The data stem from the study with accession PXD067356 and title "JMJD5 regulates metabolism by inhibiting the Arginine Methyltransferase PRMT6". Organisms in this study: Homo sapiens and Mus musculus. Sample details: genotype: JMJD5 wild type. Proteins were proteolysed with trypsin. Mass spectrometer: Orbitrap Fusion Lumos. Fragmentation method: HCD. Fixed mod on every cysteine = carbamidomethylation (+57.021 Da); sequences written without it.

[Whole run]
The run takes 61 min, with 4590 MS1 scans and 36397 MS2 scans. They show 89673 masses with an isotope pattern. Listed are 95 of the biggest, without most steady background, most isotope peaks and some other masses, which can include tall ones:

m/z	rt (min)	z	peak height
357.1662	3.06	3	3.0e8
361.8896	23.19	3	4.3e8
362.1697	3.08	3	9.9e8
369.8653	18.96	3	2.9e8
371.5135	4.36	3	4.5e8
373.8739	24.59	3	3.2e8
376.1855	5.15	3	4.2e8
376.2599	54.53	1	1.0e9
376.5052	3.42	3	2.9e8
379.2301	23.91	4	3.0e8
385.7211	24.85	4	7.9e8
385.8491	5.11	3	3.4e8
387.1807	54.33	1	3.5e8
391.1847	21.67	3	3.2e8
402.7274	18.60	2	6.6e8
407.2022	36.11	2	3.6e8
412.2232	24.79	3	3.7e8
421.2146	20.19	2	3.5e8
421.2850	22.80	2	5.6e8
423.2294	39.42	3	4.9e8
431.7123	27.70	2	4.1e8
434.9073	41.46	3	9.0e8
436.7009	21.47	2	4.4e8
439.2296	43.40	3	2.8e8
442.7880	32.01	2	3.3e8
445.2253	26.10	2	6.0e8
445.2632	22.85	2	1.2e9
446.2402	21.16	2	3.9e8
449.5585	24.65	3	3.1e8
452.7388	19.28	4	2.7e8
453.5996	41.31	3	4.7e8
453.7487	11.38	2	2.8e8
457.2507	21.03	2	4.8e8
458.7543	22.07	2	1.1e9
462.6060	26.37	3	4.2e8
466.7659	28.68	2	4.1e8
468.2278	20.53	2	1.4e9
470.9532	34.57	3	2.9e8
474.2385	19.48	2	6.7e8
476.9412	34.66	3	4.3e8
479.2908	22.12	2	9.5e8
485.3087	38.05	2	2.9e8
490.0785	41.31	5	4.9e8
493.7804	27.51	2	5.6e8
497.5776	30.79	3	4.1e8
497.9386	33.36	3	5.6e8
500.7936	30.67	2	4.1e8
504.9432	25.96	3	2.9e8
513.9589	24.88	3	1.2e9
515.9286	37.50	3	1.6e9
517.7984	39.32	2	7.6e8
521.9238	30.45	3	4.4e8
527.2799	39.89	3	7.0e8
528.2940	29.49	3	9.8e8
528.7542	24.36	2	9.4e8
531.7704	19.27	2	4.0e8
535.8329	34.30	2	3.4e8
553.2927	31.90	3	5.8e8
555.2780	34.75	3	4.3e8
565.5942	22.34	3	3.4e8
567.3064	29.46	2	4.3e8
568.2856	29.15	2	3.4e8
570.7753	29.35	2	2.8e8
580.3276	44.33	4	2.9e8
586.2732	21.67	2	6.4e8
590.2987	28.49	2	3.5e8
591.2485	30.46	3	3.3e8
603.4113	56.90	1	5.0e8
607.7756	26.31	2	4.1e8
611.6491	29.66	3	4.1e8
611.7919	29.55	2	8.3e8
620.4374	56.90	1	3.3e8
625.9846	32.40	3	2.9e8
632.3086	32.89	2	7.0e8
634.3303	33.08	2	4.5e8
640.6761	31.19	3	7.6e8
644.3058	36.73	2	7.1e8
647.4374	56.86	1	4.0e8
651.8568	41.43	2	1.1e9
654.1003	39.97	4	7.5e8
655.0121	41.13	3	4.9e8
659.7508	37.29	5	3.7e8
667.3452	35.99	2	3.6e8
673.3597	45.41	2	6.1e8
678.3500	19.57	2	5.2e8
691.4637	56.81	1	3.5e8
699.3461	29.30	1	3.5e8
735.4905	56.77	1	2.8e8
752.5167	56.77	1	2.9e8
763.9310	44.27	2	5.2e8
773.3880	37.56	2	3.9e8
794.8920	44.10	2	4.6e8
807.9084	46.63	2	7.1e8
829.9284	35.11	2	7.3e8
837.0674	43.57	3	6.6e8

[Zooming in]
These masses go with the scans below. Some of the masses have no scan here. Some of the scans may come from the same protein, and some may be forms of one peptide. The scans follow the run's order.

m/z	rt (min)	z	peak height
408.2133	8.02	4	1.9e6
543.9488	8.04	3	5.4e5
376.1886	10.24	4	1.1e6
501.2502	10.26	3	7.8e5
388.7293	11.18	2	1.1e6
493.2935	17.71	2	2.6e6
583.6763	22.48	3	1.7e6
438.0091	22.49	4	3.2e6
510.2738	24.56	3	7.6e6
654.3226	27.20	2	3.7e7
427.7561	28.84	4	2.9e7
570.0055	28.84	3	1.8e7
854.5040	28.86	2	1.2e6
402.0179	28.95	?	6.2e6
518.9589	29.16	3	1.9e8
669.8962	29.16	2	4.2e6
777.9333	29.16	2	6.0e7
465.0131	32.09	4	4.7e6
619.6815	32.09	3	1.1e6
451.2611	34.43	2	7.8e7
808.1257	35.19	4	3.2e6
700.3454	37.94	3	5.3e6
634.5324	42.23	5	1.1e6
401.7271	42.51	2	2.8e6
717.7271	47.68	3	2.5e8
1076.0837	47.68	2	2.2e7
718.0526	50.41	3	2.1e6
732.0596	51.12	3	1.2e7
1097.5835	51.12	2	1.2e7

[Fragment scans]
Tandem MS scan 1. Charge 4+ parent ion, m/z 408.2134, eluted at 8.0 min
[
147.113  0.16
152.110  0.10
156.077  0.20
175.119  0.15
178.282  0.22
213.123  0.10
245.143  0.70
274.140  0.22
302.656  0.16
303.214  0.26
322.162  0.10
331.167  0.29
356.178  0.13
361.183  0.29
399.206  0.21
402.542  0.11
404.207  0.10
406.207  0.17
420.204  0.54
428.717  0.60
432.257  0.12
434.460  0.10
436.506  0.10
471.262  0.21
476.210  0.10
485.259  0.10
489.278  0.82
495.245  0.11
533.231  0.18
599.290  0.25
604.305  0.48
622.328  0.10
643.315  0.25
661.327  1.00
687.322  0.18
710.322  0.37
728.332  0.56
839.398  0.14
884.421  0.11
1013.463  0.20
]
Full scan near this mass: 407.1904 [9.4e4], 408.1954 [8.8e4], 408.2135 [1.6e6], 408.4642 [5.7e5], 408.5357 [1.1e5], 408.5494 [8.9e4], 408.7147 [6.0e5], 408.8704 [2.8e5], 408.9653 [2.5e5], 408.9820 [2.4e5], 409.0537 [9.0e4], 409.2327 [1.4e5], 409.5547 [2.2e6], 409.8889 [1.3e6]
Potential peptides: {"KEEGRAGAGLGDGERK": "confident"}
From: Serrate RNA effector molecule homolog (SRRT, Q9BXP5)
Fragment matches: y1 (147.113) | y2 2+ (152.110) | y4 2+ (245.143) | y5 2+ (302.656) | y2 (303.214) | y6-H2O 2+ (322.162) | y6 2+ (331.167) | b7-NH3 2+ (356.178) | b9-NH3 2+ (420.204) | b9 2+ (428.717) | y3 (432.257) | y4-H2O (471.262) | b10 2+ (485.259) | y4 (489.278) | b15 3+ (495.245) | y5 (604.305) | y13 2+ (622.328) | y6-H2O (643.315) | y6 (661.327) | b9-NH3 (839.398)

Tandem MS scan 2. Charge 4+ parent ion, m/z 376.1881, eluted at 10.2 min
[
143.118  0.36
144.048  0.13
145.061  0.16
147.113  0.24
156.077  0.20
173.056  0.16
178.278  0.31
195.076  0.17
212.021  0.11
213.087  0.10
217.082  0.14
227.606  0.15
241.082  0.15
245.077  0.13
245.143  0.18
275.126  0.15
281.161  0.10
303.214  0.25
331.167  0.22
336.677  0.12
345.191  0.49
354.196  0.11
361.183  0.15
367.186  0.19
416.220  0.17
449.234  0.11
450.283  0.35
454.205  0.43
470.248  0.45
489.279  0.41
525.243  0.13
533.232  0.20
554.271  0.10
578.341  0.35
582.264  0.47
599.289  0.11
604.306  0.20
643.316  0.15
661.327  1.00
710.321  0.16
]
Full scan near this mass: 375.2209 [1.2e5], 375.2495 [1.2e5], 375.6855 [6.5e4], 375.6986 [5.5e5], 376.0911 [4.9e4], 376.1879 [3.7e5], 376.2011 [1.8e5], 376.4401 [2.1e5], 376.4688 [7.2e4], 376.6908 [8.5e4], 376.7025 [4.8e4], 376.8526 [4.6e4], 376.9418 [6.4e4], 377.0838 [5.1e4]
Compared with scan 1, the neutral mass is about 128.10 Da lighter. The peaks in common include that scan's y1, y2, y4, y4 2+, y5, y6 and y6 2+.
Potential peptides: {"EEGRAGAGLGDGERK": "fairly confident"}
From: Serrate RNA effector molecule homolog (SRRT, Q9BXP5)
Fragment matches: internal-GD-CO (145.061) | y1 (147.113) | internal-GD (173.056) | b4-H2O 2+ (227.606) | b2-H2O (241.082) | y4 2+ (245.143) | y2 (303.214) | y6 2+ (331.167) | y8 2+ (416.220) | b4-H2O (454.205) | y4 (489.279) | b5-H2O (525.243) | b6-H2O (582.264) | y5 (604.306) | y6-H2O (643.316) | y6 (661.327) | b8-H2O (710.321)

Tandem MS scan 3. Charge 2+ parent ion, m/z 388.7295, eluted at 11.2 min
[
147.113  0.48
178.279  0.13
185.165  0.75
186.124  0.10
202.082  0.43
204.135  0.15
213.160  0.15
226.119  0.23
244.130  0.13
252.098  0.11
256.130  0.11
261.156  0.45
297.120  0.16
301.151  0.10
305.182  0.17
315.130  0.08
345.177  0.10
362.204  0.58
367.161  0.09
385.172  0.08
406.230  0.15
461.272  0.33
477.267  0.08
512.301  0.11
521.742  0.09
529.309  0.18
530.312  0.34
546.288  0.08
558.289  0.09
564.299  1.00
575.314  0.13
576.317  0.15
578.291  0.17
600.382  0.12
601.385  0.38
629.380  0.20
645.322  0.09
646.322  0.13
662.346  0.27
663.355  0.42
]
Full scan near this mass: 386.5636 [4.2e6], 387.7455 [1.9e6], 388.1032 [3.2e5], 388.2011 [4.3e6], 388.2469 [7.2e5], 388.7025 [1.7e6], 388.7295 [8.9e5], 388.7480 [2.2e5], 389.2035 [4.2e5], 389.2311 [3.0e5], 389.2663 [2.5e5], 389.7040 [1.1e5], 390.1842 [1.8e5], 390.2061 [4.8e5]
Potential peptides: {"LVSATTGK": "confident"}
From: Angio-associated migratory cell protein (AAMP, Q13685)
Fragment matches: y1 (147.113) | a2 (185.165) | y2-H2O (186.124) | y2 (204.135) | b2 (213.160) | y3 (305.182) | y4 (406.230) | y5 (477.267) | y6-H2O (546.288) | y6 (564.299)

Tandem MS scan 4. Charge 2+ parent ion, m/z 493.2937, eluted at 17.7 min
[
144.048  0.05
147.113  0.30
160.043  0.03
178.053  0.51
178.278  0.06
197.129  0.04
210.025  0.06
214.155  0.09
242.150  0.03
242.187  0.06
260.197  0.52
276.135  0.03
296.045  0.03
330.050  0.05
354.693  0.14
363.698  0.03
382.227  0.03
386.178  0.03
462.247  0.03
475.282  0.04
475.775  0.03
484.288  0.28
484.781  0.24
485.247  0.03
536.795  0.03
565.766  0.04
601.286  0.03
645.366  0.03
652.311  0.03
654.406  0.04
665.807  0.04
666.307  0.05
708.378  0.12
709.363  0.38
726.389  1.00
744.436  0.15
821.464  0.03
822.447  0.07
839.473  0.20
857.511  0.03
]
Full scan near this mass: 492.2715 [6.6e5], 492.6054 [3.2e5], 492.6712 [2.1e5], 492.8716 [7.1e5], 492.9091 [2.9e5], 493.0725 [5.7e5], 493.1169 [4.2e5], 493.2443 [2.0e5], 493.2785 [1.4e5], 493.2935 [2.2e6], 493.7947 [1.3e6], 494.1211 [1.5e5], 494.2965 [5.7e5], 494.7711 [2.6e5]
Potential peptides: {"QIVRNDIK": "confident"}
From: Serrate RNA effector molecule homolog (SRRT, Q9BXP5)
Fragment matches: y1 (147.113) | a2 (214.155) | b2 (242.150) | y2-H2O (242.187) | y2 (260.197) | b6-H2O 2+ (354.693) | b6 2+ (363.698) | internal-RND (386.178) | precursor-H2O 2+ (484.288) | precursor-NH3 2+ (484.781) | internal-VRND (485.247) | y5 (645.366) | b6-H2O (708.378) | b6-NH3 (709.363) | b6 (726.389) | y6 (744.436) | b7-H2O (821.464) | b7-NH3 (822.447) | b7 (839.473) | y7 (857.511)

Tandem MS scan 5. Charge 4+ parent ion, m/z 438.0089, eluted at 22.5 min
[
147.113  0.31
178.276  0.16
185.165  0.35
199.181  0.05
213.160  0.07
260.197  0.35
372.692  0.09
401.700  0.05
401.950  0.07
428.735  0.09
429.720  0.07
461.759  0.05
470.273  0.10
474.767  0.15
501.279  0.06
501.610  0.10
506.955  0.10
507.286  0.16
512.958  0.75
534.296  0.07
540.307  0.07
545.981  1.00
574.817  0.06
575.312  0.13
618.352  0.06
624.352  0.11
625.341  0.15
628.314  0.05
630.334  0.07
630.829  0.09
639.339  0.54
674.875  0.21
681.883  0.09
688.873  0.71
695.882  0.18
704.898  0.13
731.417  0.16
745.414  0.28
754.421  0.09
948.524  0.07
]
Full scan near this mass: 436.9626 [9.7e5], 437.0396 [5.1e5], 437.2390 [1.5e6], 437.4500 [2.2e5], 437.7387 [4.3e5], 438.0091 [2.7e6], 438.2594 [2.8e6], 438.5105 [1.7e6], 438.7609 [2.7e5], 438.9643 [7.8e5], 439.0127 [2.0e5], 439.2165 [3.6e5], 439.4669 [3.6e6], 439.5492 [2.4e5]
Potential peptides: {"IVQHRLLSRQEELK": "fairly confident"}
From: EH domain-binding protein 1 (EHBP1, Q8NDI1)
Fragment matches: y1 (147.113) | a2 (185.165) | b2 (213.160) | y2 (260.197) | y11 3+ (470.273) | y12 3+ (512.958) | y13 3+ (545.981) | y11 2+ (704.898) | b12 2+ (745.414)

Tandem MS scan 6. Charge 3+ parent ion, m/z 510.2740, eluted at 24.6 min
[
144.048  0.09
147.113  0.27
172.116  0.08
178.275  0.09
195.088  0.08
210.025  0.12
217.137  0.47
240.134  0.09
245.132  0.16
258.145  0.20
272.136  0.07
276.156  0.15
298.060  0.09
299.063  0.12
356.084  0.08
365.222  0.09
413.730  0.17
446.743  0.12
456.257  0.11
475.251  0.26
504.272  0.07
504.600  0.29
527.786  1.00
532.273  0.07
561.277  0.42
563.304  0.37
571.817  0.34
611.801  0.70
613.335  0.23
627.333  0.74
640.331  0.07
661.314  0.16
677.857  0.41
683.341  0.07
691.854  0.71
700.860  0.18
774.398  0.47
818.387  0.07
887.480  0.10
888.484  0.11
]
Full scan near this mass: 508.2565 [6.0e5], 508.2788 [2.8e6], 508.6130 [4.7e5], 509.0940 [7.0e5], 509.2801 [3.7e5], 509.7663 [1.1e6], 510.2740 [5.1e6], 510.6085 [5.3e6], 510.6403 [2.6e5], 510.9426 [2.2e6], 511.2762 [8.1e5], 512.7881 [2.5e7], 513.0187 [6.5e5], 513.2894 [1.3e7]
Potential peptides: {"RDALVRDLDAQEK": "confident"}
From: EH domain-binding protein 1 (EHBP1, Q8NDI1)
Fragment matches: y1 (147.113) | y2-H2O (258.145) | b2 (272.136) | y2 (276.156) | b7 2+ (413.730) | b4 (456.257) | y4 (475.251) | precursor-H2O 3+ (504.272) | precursor-NH3 3+ (504.600) | b9 2+ (527.786) | b10 2+ (563.304) | b11 2+ (627.333) | y12-H2O 2+ (677.857) | b12-NH3 2+ (683.341) | b12 2+ (691.854) | y7 (818.387)

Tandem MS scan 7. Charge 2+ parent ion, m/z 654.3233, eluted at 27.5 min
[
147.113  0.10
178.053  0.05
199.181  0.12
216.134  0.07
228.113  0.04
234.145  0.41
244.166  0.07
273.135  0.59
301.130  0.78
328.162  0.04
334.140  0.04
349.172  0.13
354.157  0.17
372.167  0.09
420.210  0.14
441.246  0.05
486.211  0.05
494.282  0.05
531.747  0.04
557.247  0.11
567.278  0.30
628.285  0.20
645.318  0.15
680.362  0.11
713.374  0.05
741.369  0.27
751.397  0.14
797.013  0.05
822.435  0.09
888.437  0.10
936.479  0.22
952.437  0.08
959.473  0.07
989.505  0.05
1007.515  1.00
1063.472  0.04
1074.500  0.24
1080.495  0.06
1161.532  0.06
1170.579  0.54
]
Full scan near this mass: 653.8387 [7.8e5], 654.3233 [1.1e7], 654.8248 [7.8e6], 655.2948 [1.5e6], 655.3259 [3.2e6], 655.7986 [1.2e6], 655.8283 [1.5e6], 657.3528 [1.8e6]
Potential peptides: unassigned

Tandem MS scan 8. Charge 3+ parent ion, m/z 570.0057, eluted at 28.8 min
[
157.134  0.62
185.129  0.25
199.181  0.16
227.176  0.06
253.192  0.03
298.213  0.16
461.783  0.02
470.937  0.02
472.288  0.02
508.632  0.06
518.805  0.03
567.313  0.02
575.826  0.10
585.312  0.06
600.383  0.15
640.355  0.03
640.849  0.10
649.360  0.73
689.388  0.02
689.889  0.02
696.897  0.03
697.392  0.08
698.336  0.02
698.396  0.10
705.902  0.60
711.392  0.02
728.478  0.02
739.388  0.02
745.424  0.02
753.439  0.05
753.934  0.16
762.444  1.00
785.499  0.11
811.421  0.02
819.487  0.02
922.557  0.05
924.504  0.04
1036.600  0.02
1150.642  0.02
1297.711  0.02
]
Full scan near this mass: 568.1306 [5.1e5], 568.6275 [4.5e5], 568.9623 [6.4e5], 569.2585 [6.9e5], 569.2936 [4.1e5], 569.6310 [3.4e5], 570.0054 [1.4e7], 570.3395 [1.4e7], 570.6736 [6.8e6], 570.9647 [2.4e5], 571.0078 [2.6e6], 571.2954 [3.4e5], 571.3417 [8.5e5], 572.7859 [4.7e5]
Potential peptides: {"AILIFNNHGKPRLSK": "confident"}
From: AP-3 complex subunit sigma-1 (AP3S1, Q92572)
Fragment matches: a2 (157.134) | b2 (185.129) | internal-IL-CO (199.181) | internal-IL (227.176) | b3 (298.213) | y8 2+ (461.783) | y12 3+ (470.937) | y13 3+ (508.632) | y9 2+ (518.805) | y10-NH3 2+ (567.313) | y10 2+ (575.826) | y5 (600.383) | y11-H2O 2+ (640.355) | y11-NH3 2+ (640.849) | y11 2+ (649.360) | y12-H2O 2+ (696.897) | y12-NH3 2+ (697.392) | y12 2+ (705.902) | y6 (728.478) | y13-H2O 2+ (753.439) | y13-NH3 2+ (753.934) | y13 2+ (762.444) | y7 (785.499) | y8 (922.557) | y9 (1036.600) | y10 (1150.642) | y11 (1297.711)

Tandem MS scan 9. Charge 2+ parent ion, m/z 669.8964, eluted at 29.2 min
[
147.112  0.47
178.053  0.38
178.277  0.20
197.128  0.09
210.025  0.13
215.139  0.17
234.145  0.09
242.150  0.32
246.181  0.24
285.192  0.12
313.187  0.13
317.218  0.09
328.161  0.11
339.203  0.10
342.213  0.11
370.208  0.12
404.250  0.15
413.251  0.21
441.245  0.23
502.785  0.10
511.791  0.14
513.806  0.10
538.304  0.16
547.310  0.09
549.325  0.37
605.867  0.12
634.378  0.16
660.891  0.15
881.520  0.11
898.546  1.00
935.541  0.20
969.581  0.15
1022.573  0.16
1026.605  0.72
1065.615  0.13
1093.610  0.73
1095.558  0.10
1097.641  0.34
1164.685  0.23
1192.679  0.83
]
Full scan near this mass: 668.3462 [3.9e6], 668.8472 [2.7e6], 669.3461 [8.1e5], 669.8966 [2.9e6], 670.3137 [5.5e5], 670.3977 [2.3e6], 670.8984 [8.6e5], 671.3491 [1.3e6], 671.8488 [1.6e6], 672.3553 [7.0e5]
Potential peptides: {"AGLAGAPARAVSAVK": "confident"}
From: AP-3 complex subunit sigma-1 (AP3S1, Q92572)
Fragment matches: y1 (147.112) | b3 (242.150) | y2 (246.181) | a4 (285.192) | b4 (313.187) | y3 (317.218) | a5 (342.213) | b5 (370.208) | y4 (404.250) | a6 (413.251) | b6 (441.245) | b12-H2O 2+ (502.785) | b12 2+ (511.791) | y11 2+ (513.806) | b7 (538.304) | b13 2+ (547.310) | y12 2+ (549.325) | y13 2+ (605.867) | y14 2+ (634.378) | precursor-H2O 2+ (660.891) | y9-NH3 (881.520) | y9 (898.546) | b11 (935.541) | y10 (969.581) | b12 (1022.573) | y11 (1026.605) | a13 (1065.615) | b13 (1093.610) | y12 (1097.641) | a14 (1164.685) | b14 (1192.679)

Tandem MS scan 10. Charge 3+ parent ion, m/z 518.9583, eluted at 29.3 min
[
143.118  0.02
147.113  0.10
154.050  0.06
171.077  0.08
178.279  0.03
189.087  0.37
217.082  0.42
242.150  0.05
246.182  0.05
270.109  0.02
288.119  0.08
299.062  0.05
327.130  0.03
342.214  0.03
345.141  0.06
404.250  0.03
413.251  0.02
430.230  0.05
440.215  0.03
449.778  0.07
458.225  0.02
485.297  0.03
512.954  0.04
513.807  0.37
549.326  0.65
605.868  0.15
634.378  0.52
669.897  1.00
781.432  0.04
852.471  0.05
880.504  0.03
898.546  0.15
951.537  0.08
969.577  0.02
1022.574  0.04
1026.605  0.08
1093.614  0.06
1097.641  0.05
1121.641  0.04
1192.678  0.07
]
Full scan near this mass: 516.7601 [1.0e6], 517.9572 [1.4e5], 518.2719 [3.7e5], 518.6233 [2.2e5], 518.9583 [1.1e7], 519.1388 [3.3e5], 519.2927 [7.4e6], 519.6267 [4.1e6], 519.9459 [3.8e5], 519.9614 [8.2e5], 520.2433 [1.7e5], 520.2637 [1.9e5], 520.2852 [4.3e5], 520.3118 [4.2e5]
Relative to scan 9, this peptide measures about 216.07 Da heavier. The two peak together, so the shorter may have broken off the longer in the ion source. The peaks in common include that scan's y9, y10, y11, y11 2+, y12, y12 2+, y13 2+ and y14 2+. Shifted by that mass: scan 9's b3 to 458.225 (b5 here).
Potential peptides: {"SEAGLAGAPARAVSAVK": "confident"}
From: AP-3 complex subunit sigma-1 (AP3S1, Q92572)
Fragment matches: y1 (147.113) | a2 (189.087) | b2 (217.082) | internal-AGL (242.150) | y2 (246.182) | b3-H2O (270.109) | b3 (288.119) | b4-H2O (327.130) | b4 (345.141) | y4 (404.250) | a5 (430.230) | b5-H2O (440.215) | y9 2+ (449.778) | b5 (458.225) | y10 2+ (485.297) | precursor-H2O 3+ (512.954) | y11 2+ (513.807) | y12 2+ (549.326) | y13 2+ (605.868) | y14 2+ (634.378) | y15 2+ (669.897) | y9 (898.546) | y10 (969.577) | y11 (1026.605) | y12 (1097.641)

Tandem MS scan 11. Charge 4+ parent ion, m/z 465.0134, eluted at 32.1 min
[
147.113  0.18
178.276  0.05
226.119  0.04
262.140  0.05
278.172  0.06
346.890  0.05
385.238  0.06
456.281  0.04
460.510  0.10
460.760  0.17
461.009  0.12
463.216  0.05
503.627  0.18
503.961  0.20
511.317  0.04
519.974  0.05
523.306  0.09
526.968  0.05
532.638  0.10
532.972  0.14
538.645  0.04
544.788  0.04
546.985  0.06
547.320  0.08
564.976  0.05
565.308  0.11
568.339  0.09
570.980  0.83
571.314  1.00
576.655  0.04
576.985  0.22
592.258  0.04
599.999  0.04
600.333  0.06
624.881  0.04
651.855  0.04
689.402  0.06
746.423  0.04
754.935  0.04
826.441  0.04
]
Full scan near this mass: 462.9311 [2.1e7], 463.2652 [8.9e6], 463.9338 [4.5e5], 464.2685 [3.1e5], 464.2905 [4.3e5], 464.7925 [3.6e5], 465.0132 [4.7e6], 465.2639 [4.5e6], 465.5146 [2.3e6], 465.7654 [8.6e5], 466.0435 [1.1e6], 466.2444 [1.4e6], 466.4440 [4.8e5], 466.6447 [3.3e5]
Potential peptides: {"RRLETLLRNIENSDK": "confident"}
From: BAG family molecular chaperone regulator 2 (BAG2, O95816)
Fragment matches: y1 (147.113) | y2 (262.140) | b4 2+ (278.172) | b8 3+ (346.890) | b6 2+ (385.238) | precursor-H2O 4+ (460.510) | precursor-NH3 4+ (460.760) | precursor-NH3 4+ 13C (461.009) | y4 (463.216) | b12 3+ (503.627) | b12 3+ 13C (503.961) | b8-NH3 2+ (511.317) | b13 3+ (532.638) | b13 3+ 13C (532.972) | y9 2+ (544.788) | b9-NH3 2+ (568.339) | b14 3+ (570.980) | b14 3+ 13C (571.314) | y5 (592.258) | b10-NH3 2+ (624.881) | y11 2+ (651.855) | b11-NH3 2+ (689.402) | b12-NH3 2+ (746.423) | b12 2+ (754.935)

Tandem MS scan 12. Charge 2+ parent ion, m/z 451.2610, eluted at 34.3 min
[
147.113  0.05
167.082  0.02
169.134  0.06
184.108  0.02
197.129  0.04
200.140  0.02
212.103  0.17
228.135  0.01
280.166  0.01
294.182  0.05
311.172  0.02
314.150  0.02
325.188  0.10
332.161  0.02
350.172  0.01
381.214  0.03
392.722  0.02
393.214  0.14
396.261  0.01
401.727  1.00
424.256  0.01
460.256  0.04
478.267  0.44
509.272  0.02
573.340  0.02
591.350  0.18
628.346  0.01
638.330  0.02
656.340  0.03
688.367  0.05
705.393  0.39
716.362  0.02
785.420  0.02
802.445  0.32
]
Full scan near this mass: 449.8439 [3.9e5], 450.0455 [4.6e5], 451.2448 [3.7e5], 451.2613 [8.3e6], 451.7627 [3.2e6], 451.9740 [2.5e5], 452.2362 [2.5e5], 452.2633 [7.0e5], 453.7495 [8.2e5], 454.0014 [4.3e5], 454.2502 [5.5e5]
Potential peptides: {"VPNLPSFK": "confident"}
From: AP-3 complex subunit sigma-1 (AP3S1, Q92572)
Fragment matches: y1 (147.113) | a2 (169.134) | internal-PN-CO (184.108) | b2 (197.129) | internal-NL-CO (200.140) | internal-PN (212.103) | internal-NL (228.135) | y2 (294.182) | b3 (311.172) | internal-PSF-H2O (314.150) | internal-PNL (325.188) | internal-PSF (332.161) | y3 (381.214) | y7-H2O 2+ (392.722) | y7-NH3 2+ (393.214) | a4 (396.261) | y7 2+ (401.727) | b4 (424.256) | y4-H2O (460.256) | y4 (478.267) | internal-PNLPS (509.272) | y5-H2O (573.340) | y5 (591.350) | internal-PNLPSF (656.340) | y6-NH3 (688.367) | y6 (705.393) | y7-NH3 (785.420) | y7 (802.445)

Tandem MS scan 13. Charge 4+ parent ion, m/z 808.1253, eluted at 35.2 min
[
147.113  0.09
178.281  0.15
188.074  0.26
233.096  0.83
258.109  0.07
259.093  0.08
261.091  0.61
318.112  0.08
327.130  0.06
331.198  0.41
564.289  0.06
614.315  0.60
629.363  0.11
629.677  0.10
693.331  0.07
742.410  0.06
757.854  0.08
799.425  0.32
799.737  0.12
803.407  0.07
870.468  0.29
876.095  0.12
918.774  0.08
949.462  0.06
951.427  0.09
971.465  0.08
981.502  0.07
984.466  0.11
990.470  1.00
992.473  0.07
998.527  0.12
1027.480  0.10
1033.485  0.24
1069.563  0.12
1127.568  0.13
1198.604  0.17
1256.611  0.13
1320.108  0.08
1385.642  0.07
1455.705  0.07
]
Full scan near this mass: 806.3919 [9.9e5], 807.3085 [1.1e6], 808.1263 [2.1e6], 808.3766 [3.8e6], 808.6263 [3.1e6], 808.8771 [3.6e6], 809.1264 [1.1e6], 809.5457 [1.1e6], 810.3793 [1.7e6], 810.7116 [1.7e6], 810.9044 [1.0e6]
Potential peptides: {"MEGGTENDLRILEQEEEEEQAGKPGEPSK": "confident"}
From: Serrate RNA effector molecule homolog (SRRT, Q9BXP5)
Fragment matches: y1 (147.113) | a2 (233.096) | internal-EQ (258.109) | internal-EE (259.093) | b2 (261.091) | b3 (318.112) | y3 (331.198) | y11 2+ (564.289) | y6 (614.315) | y13 2+ (693.331) | y7 (742.410) | y14 2+ (757.854) | y8 (799.425) | y9 (870.468) | y24 3+ (918.774) | y26 3+ (971.465) | y10-NH3 (981.502) | y27 3+ (990.470) | y10 (998.527) | y28 3+ (1033.485) | y11 (1127.568) | y21 2+ (1198.604) | y12 (1256.611)

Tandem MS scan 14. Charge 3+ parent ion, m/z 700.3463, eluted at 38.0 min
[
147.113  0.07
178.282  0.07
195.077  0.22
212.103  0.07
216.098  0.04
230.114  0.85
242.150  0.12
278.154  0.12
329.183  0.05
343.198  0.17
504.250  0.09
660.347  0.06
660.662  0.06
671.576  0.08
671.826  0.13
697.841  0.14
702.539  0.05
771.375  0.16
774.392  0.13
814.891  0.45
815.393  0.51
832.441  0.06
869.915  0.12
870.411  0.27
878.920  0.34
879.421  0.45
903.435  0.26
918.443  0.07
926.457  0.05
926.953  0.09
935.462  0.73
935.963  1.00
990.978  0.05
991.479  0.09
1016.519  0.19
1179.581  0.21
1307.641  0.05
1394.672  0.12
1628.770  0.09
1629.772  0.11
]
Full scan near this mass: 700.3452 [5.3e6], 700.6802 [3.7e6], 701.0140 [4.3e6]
Potential peptides: {"TQLQSFSQYIENRPEMK": "confident"}
From: EH domain-binding protein 1 (EHBP1, Q8NDI1)
Fragment matches: y1 (147.113) | b2-H2O (212.103) | internal-QS (216.098) | b2 (230.114) | internal-QL (242.150) | y2 (278.154) | internal-LQS (329.183) | b3 (343.198) | y4 (504.250) | y5 (660.347) | y11 2+ (697.841) | y12 2+ (771.375) | y6 (774.392) | y13 2+ (814.891) | y13 2+ 13C (815.393) | y14-H2O 2+ (869.915) | y14-NH3 2+ (870.411) | y14 2+ (878.920) | y14 2+ 13C (879.421) | y7 (903.435) | y15-H2O 2+ (926.457) | y15-NH3 2+ (926.953) | y15 2+ (935.462) | y15 2+ 13C (935.963) | y16-NH3 2+ (990.978) | y16-NH3 2+ 13C (991.479) | y8 (1016.519) | y9 (1179.581) | y10 (1307.641) | y11 (1394.672) | y13 (1628.770) | y13 13C (1629.772)

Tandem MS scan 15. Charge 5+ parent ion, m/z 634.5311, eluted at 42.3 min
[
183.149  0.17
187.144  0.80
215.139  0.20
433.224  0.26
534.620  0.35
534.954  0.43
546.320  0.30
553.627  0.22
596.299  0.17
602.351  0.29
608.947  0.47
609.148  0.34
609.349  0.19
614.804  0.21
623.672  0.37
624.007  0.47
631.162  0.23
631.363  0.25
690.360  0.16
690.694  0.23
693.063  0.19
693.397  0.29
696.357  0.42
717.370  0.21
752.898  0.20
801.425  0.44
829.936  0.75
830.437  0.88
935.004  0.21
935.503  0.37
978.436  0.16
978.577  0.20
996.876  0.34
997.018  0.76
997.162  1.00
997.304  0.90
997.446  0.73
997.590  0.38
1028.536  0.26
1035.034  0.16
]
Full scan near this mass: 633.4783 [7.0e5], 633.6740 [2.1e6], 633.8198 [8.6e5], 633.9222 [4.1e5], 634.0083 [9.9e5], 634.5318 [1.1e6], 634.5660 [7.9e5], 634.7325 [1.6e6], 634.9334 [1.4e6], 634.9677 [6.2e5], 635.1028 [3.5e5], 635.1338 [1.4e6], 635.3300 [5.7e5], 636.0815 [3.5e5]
Potential peptides: unassigned

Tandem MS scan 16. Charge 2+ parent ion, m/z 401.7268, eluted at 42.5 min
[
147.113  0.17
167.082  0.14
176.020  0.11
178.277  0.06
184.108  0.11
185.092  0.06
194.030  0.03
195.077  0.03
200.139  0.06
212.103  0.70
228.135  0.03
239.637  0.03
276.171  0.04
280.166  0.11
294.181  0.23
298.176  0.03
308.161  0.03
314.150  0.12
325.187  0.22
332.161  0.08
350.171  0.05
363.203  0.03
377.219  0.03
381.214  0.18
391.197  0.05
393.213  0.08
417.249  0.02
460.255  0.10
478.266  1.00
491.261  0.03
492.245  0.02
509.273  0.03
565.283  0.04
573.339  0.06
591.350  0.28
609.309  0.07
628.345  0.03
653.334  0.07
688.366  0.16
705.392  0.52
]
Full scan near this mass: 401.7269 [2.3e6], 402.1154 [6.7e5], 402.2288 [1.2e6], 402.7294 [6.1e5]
Against scan 12, this peptide measures about 99.07 Da lighter. Shared peaks include that scan's y1, y2, y3, y4, y5 and y6. Shifted by that mass: scan 12's b3 to 212.103 (b2 here), b4 to 325.187 (b3 here).
Potential peptides: {"PNLPSFK": "confident"}
From: AP-3 complex subunit sigma-1 (AP3S1, Q92572)
Fragment matches: y1 (147.113) | internal-PS-H2O (167.082) | a2 (184.108) | internal-PS (185.092) | b2-NH3 (195.077) | internal-NL-CO (200.139) | b2 (212.103) | internal-NL (228.135) | y4 2+ (239.637) | y2-H2O (276.171) | internal-LPS-H2O (280.166) | y2 (294.181) | internal-LPS (298.176) | b3-NH3 (308.161) | internal-PSF-H2O (314.150) | b3 (325.187) | internal-PSF (332.161) | y3-H2O (363.203) | y3 (381.214) | precursor-NH3 2+ (393.213) | y4-H2O (460.255) | y4 (478.266) | b5-H2O (491.261) | b5-NH3 (492.245) | b5 (509.273) | y5-H2O (573.339) | y5 (591.350) | y6-NH3 (688.366) | y6 (705.392)

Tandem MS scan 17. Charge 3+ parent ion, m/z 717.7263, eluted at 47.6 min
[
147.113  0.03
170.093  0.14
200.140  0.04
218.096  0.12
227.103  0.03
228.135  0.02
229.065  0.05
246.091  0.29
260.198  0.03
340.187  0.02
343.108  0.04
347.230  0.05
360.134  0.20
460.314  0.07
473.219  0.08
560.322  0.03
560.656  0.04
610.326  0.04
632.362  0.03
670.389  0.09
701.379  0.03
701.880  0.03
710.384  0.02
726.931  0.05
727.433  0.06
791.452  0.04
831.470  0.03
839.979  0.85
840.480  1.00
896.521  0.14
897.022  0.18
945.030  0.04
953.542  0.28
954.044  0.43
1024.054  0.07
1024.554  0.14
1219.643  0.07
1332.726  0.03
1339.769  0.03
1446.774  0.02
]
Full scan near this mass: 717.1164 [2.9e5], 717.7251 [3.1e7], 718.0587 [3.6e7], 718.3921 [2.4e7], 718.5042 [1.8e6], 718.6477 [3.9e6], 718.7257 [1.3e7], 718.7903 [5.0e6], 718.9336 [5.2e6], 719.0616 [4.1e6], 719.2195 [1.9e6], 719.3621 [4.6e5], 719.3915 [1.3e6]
Potential peptides: {"NMNLPEIPRNINIGDISIK": "confident"}
From: AP-3 complex subunit sigma-1 (AP3S1, Q92572)
Fragment matches: y1 (147.113) | internal-NL-CO (200.140) | a2 (218.096) | internal-PE (227.103) | internal-NL (228.135) | b2-NH3 (229.065) | b2 (246.091) | y2 (260.198) | internal-LPE (340.187) | b3-NH3 (343.108) | y3 (347.230) | b3 (360.134) | y4 (460.314) | b4 (473.219) | y6 (632.362) | y12 2+ (670.389) | y13 2+ (726.931) | y7-H2O (727.433) | y14 2+ (791.452) | y15-NH3 2+ (831.470) | y15 2+ (839.979) | y15 2+ 13C (840.480) | y16 2+ (896.521) | y16 2+ 13C (897.022) | y17-NH3 2+ (945.030) | y17 2+ (953.542) | y17 2+ 13C (954.044) | y12 (1339.769)

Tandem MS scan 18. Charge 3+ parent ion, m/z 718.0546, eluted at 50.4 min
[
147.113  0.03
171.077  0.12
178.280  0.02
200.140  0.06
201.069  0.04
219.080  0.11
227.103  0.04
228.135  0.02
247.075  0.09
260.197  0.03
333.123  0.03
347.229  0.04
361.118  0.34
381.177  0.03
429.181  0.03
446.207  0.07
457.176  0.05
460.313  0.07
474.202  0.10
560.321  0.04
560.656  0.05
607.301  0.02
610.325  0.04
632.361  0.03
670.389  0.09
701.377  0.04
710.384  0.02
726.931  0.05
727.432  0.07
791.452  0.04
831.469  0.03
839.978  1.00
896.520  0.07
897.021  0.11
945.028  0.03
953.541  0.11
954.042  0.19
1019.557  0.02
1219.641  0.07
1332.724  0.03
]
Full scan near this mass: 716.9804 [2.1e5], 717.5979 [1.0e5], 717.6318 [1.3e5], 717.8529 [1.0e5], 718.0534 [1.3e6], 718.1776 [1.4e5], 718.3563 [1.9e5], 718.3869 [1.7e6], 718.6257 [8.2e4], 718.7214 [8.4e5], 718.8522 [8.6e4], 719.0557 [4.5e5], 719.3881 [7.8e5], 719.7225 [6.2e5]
Relative to scan 17, this peptide measures about 0.98 Da heavier. The peaks in common include that scan's y4, y6, y12 2+, y13 2+, y14 2+, y15 2+, y16 2+ and y17 2+. Shifted by that mass: that scan's b2 to 247.075, b3 to 361.118, b4 to 474.202.
Potential peptides: {"N(+0.98)MNLPEIPRNINIGDISIK": "leaning", "NMN(+0.98)LPEIPRNINIGDISIK": "doubtful"}
Localization is not certain.
From: AP-3 complex subunit sigma-1 (AP3S1, Q92572)
Fragment matches for the leading candidate: y1 (147.113) | internal-NL-CO (200.140) | a2 (219.080) | internal-PE (227.103) | internal-NL (228.135) | b2 (247.075) | y2 (260.197) | a3 (333.123) | y3 (347.229) | b3 (361.118) | a4 (446.207) | b4-NH3 (457.176) | y4 (460.313) | b4 (474.202) | y6 (632.361) | y12 2+ (670.389) | y13 2+ (726.931) | y7-H2O (727.432) | y14 2+ (791.452) | y15-NH3 2+ (831.469) | y15 2+ (839.978) | y16 2+ (896.520) | y16 2+ 13C (897.021) | y17-NH3 2+ (945.028) | y17 2+ (953.541) | y17 2+ 13C (954.042)

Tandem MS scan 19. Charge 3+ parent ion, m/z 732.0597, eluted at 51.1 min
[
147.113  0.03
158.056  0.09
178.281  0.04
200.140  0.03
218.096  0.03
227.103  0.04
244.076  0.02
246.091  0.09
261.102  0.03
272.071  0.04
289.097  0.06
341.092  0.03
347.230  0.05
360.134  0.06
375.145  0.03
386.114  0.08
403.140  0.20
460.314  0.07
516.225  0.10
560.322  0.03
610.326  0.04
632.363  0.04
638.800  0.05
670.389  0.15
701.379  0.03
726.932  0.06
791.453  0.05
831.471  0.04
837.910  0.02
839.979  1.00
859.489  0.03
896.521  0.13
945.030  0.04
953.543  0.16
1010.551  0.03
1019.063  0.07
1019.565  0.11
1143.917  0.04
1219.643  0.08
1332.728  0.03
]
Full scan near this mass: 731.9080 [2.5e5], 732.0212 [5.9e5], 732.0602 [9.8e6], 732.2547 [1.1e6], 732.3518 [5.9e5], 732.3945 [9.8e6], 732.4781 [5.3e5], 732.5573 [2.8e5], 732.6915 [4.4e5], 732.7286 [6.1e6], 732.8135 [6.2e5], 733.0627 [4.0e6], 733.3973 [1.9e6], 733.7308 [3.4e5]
Compared with scan 17, the neutral mass is about 43.00 Da heavier. Shared peaks include scan 17's y4, y6, y12 2+, y13 2+, y14 2+, y15 2+, y16 2+ and y17 2+. Moved by the same mass: that scan's b2 to 289.097, b3 to 403.140, b4 to 516.225.
Potential peptides: {"(+43.01)-NMNLPEIPRNINIGDISIK": "fairly confident"}
From: AP-3 complex subunit sigma-1 (AP3S1, Q92572)
Fragment matches: y1 (147.113) | b1 (158.056) | internal-MN-CO (218.096) | internal-PE (227.103) | internal-MN (246.091) | a2 (261.102) | b2-NH3 (272.071) | b2 (289.097) | y3 (347.230) | a3 (375.145) | b3-NH3 (386.114) | b3 (403.140) | y4 (460.314) | b4 (516.225) | y6 (632.363) | y12 2+ (670.389) | y13 2+ (726.932) | y14 2+ (791.453) | y15-NH3 2+ (831.471) | y15 2+ (839.979) | y8 (859.489) | y16 2+ (896.521) | y17-NH3 2+ (945.030) | y17 2+ (953.543) | y18-NH3 2+ (1010.551) | y18 2+ (1019.063) | y18 2+ 13C (1019.565)

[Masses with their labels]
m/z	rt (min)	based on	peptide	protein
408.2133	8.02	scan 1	KEEGRAGAGLGDGERK	SRRT
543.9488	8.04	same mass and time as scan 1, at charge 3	KEEGRAGAGLGDGERK	SRRT
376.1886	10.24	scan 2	EEGRAGAGLGDGERK	SRRT
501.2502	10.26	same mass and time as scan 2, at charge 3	EEGRAGAGLGDGERK	SRRT
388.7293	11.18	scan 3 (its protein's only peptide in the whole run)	LVSATTGK	AAMP (rests on one peptide)
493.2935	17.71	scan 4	QIVRNDIK	SRRT
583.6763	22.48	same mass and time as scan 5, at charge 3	IVQHRLLSRQEELK	EHBP1
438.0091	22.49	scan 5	IVQHRLLSRQEELK	EHBP1
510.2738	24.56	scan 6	RDALVRDLDAQEK	EHBP1
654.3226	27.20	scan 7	unknown	-
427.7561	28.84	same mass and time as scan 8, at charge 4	AILIFNNHGKPRLSK	AP3S1
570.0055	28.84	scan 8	AILIFNNHGKPRLSK	AP3S1
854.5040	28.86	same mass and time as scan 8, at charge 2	AILIFNNHGKPRLSK	AP3S1
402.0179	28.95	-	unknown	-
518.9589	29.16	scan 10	SEAGLAGAPARAVSAVK	AP3S1
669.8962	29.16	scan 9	AGLAGAPARAVSAVK	AP3S1
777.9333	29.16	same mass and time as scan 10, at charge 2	SEAGLAGAPARAVSAVK	AP3S1
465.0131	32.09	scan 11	RRLETLLRNIENSDK	BAG2
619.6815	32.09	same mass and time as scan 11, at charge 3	RRLETLLRNIENSDK	BAG2
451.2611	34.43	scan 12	VPNLPSFK	AP3S1
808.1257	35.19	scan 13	MEGGTENDLRILEQEEEEEQAGKPGEPSK	SRRT
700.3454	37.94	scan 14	TQLQSFSQYIENRPEMK	EHBP1
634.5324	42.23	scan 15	unknown	-
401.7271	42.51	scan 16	PNLPSFK	AP3S1
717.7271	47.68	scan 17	NMNLPEIPRNINIGDISIK	AP3S1
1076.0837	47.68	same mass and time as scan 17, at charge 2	NMNLPEIPRNINIGDISIK	AP3S1
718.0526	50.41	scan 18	N(+0.98)MNLPEIPRNINIGDISIK (site uncertain)	AP3S1
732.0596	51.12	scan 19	(+43.01)-NMNLPEIPRNINIGDISIK	AP3S1
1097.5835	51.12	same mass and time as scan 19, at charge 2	(+43.01)-NMNLPEIPRNINIGDISIK	AP3S1

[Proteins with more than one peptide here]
- Scans 1, 2, 4 and 13: 4 peptides of Serrate RNA effector molecule homolog (SRRT, Q9BXP5). These scans cover residues 257-301 and 515-522 of its 876 residues.
- Scans 5, 6 and 14: 3 peptides of EH domain-binding protein 1 (EHBP1, Q8NDI1). These scans cover residues 805-818, 1015-1031 and 1189-1201 of its 1231 residues.
- Scans 8, 9, 10, 12, 16, 17, 18 and 19: 6 peptides of AP-3 complex subunit sigma-1 (AP3S1, Q92572). These scans cover residues 4-18 and 150-193 of its 193 residues.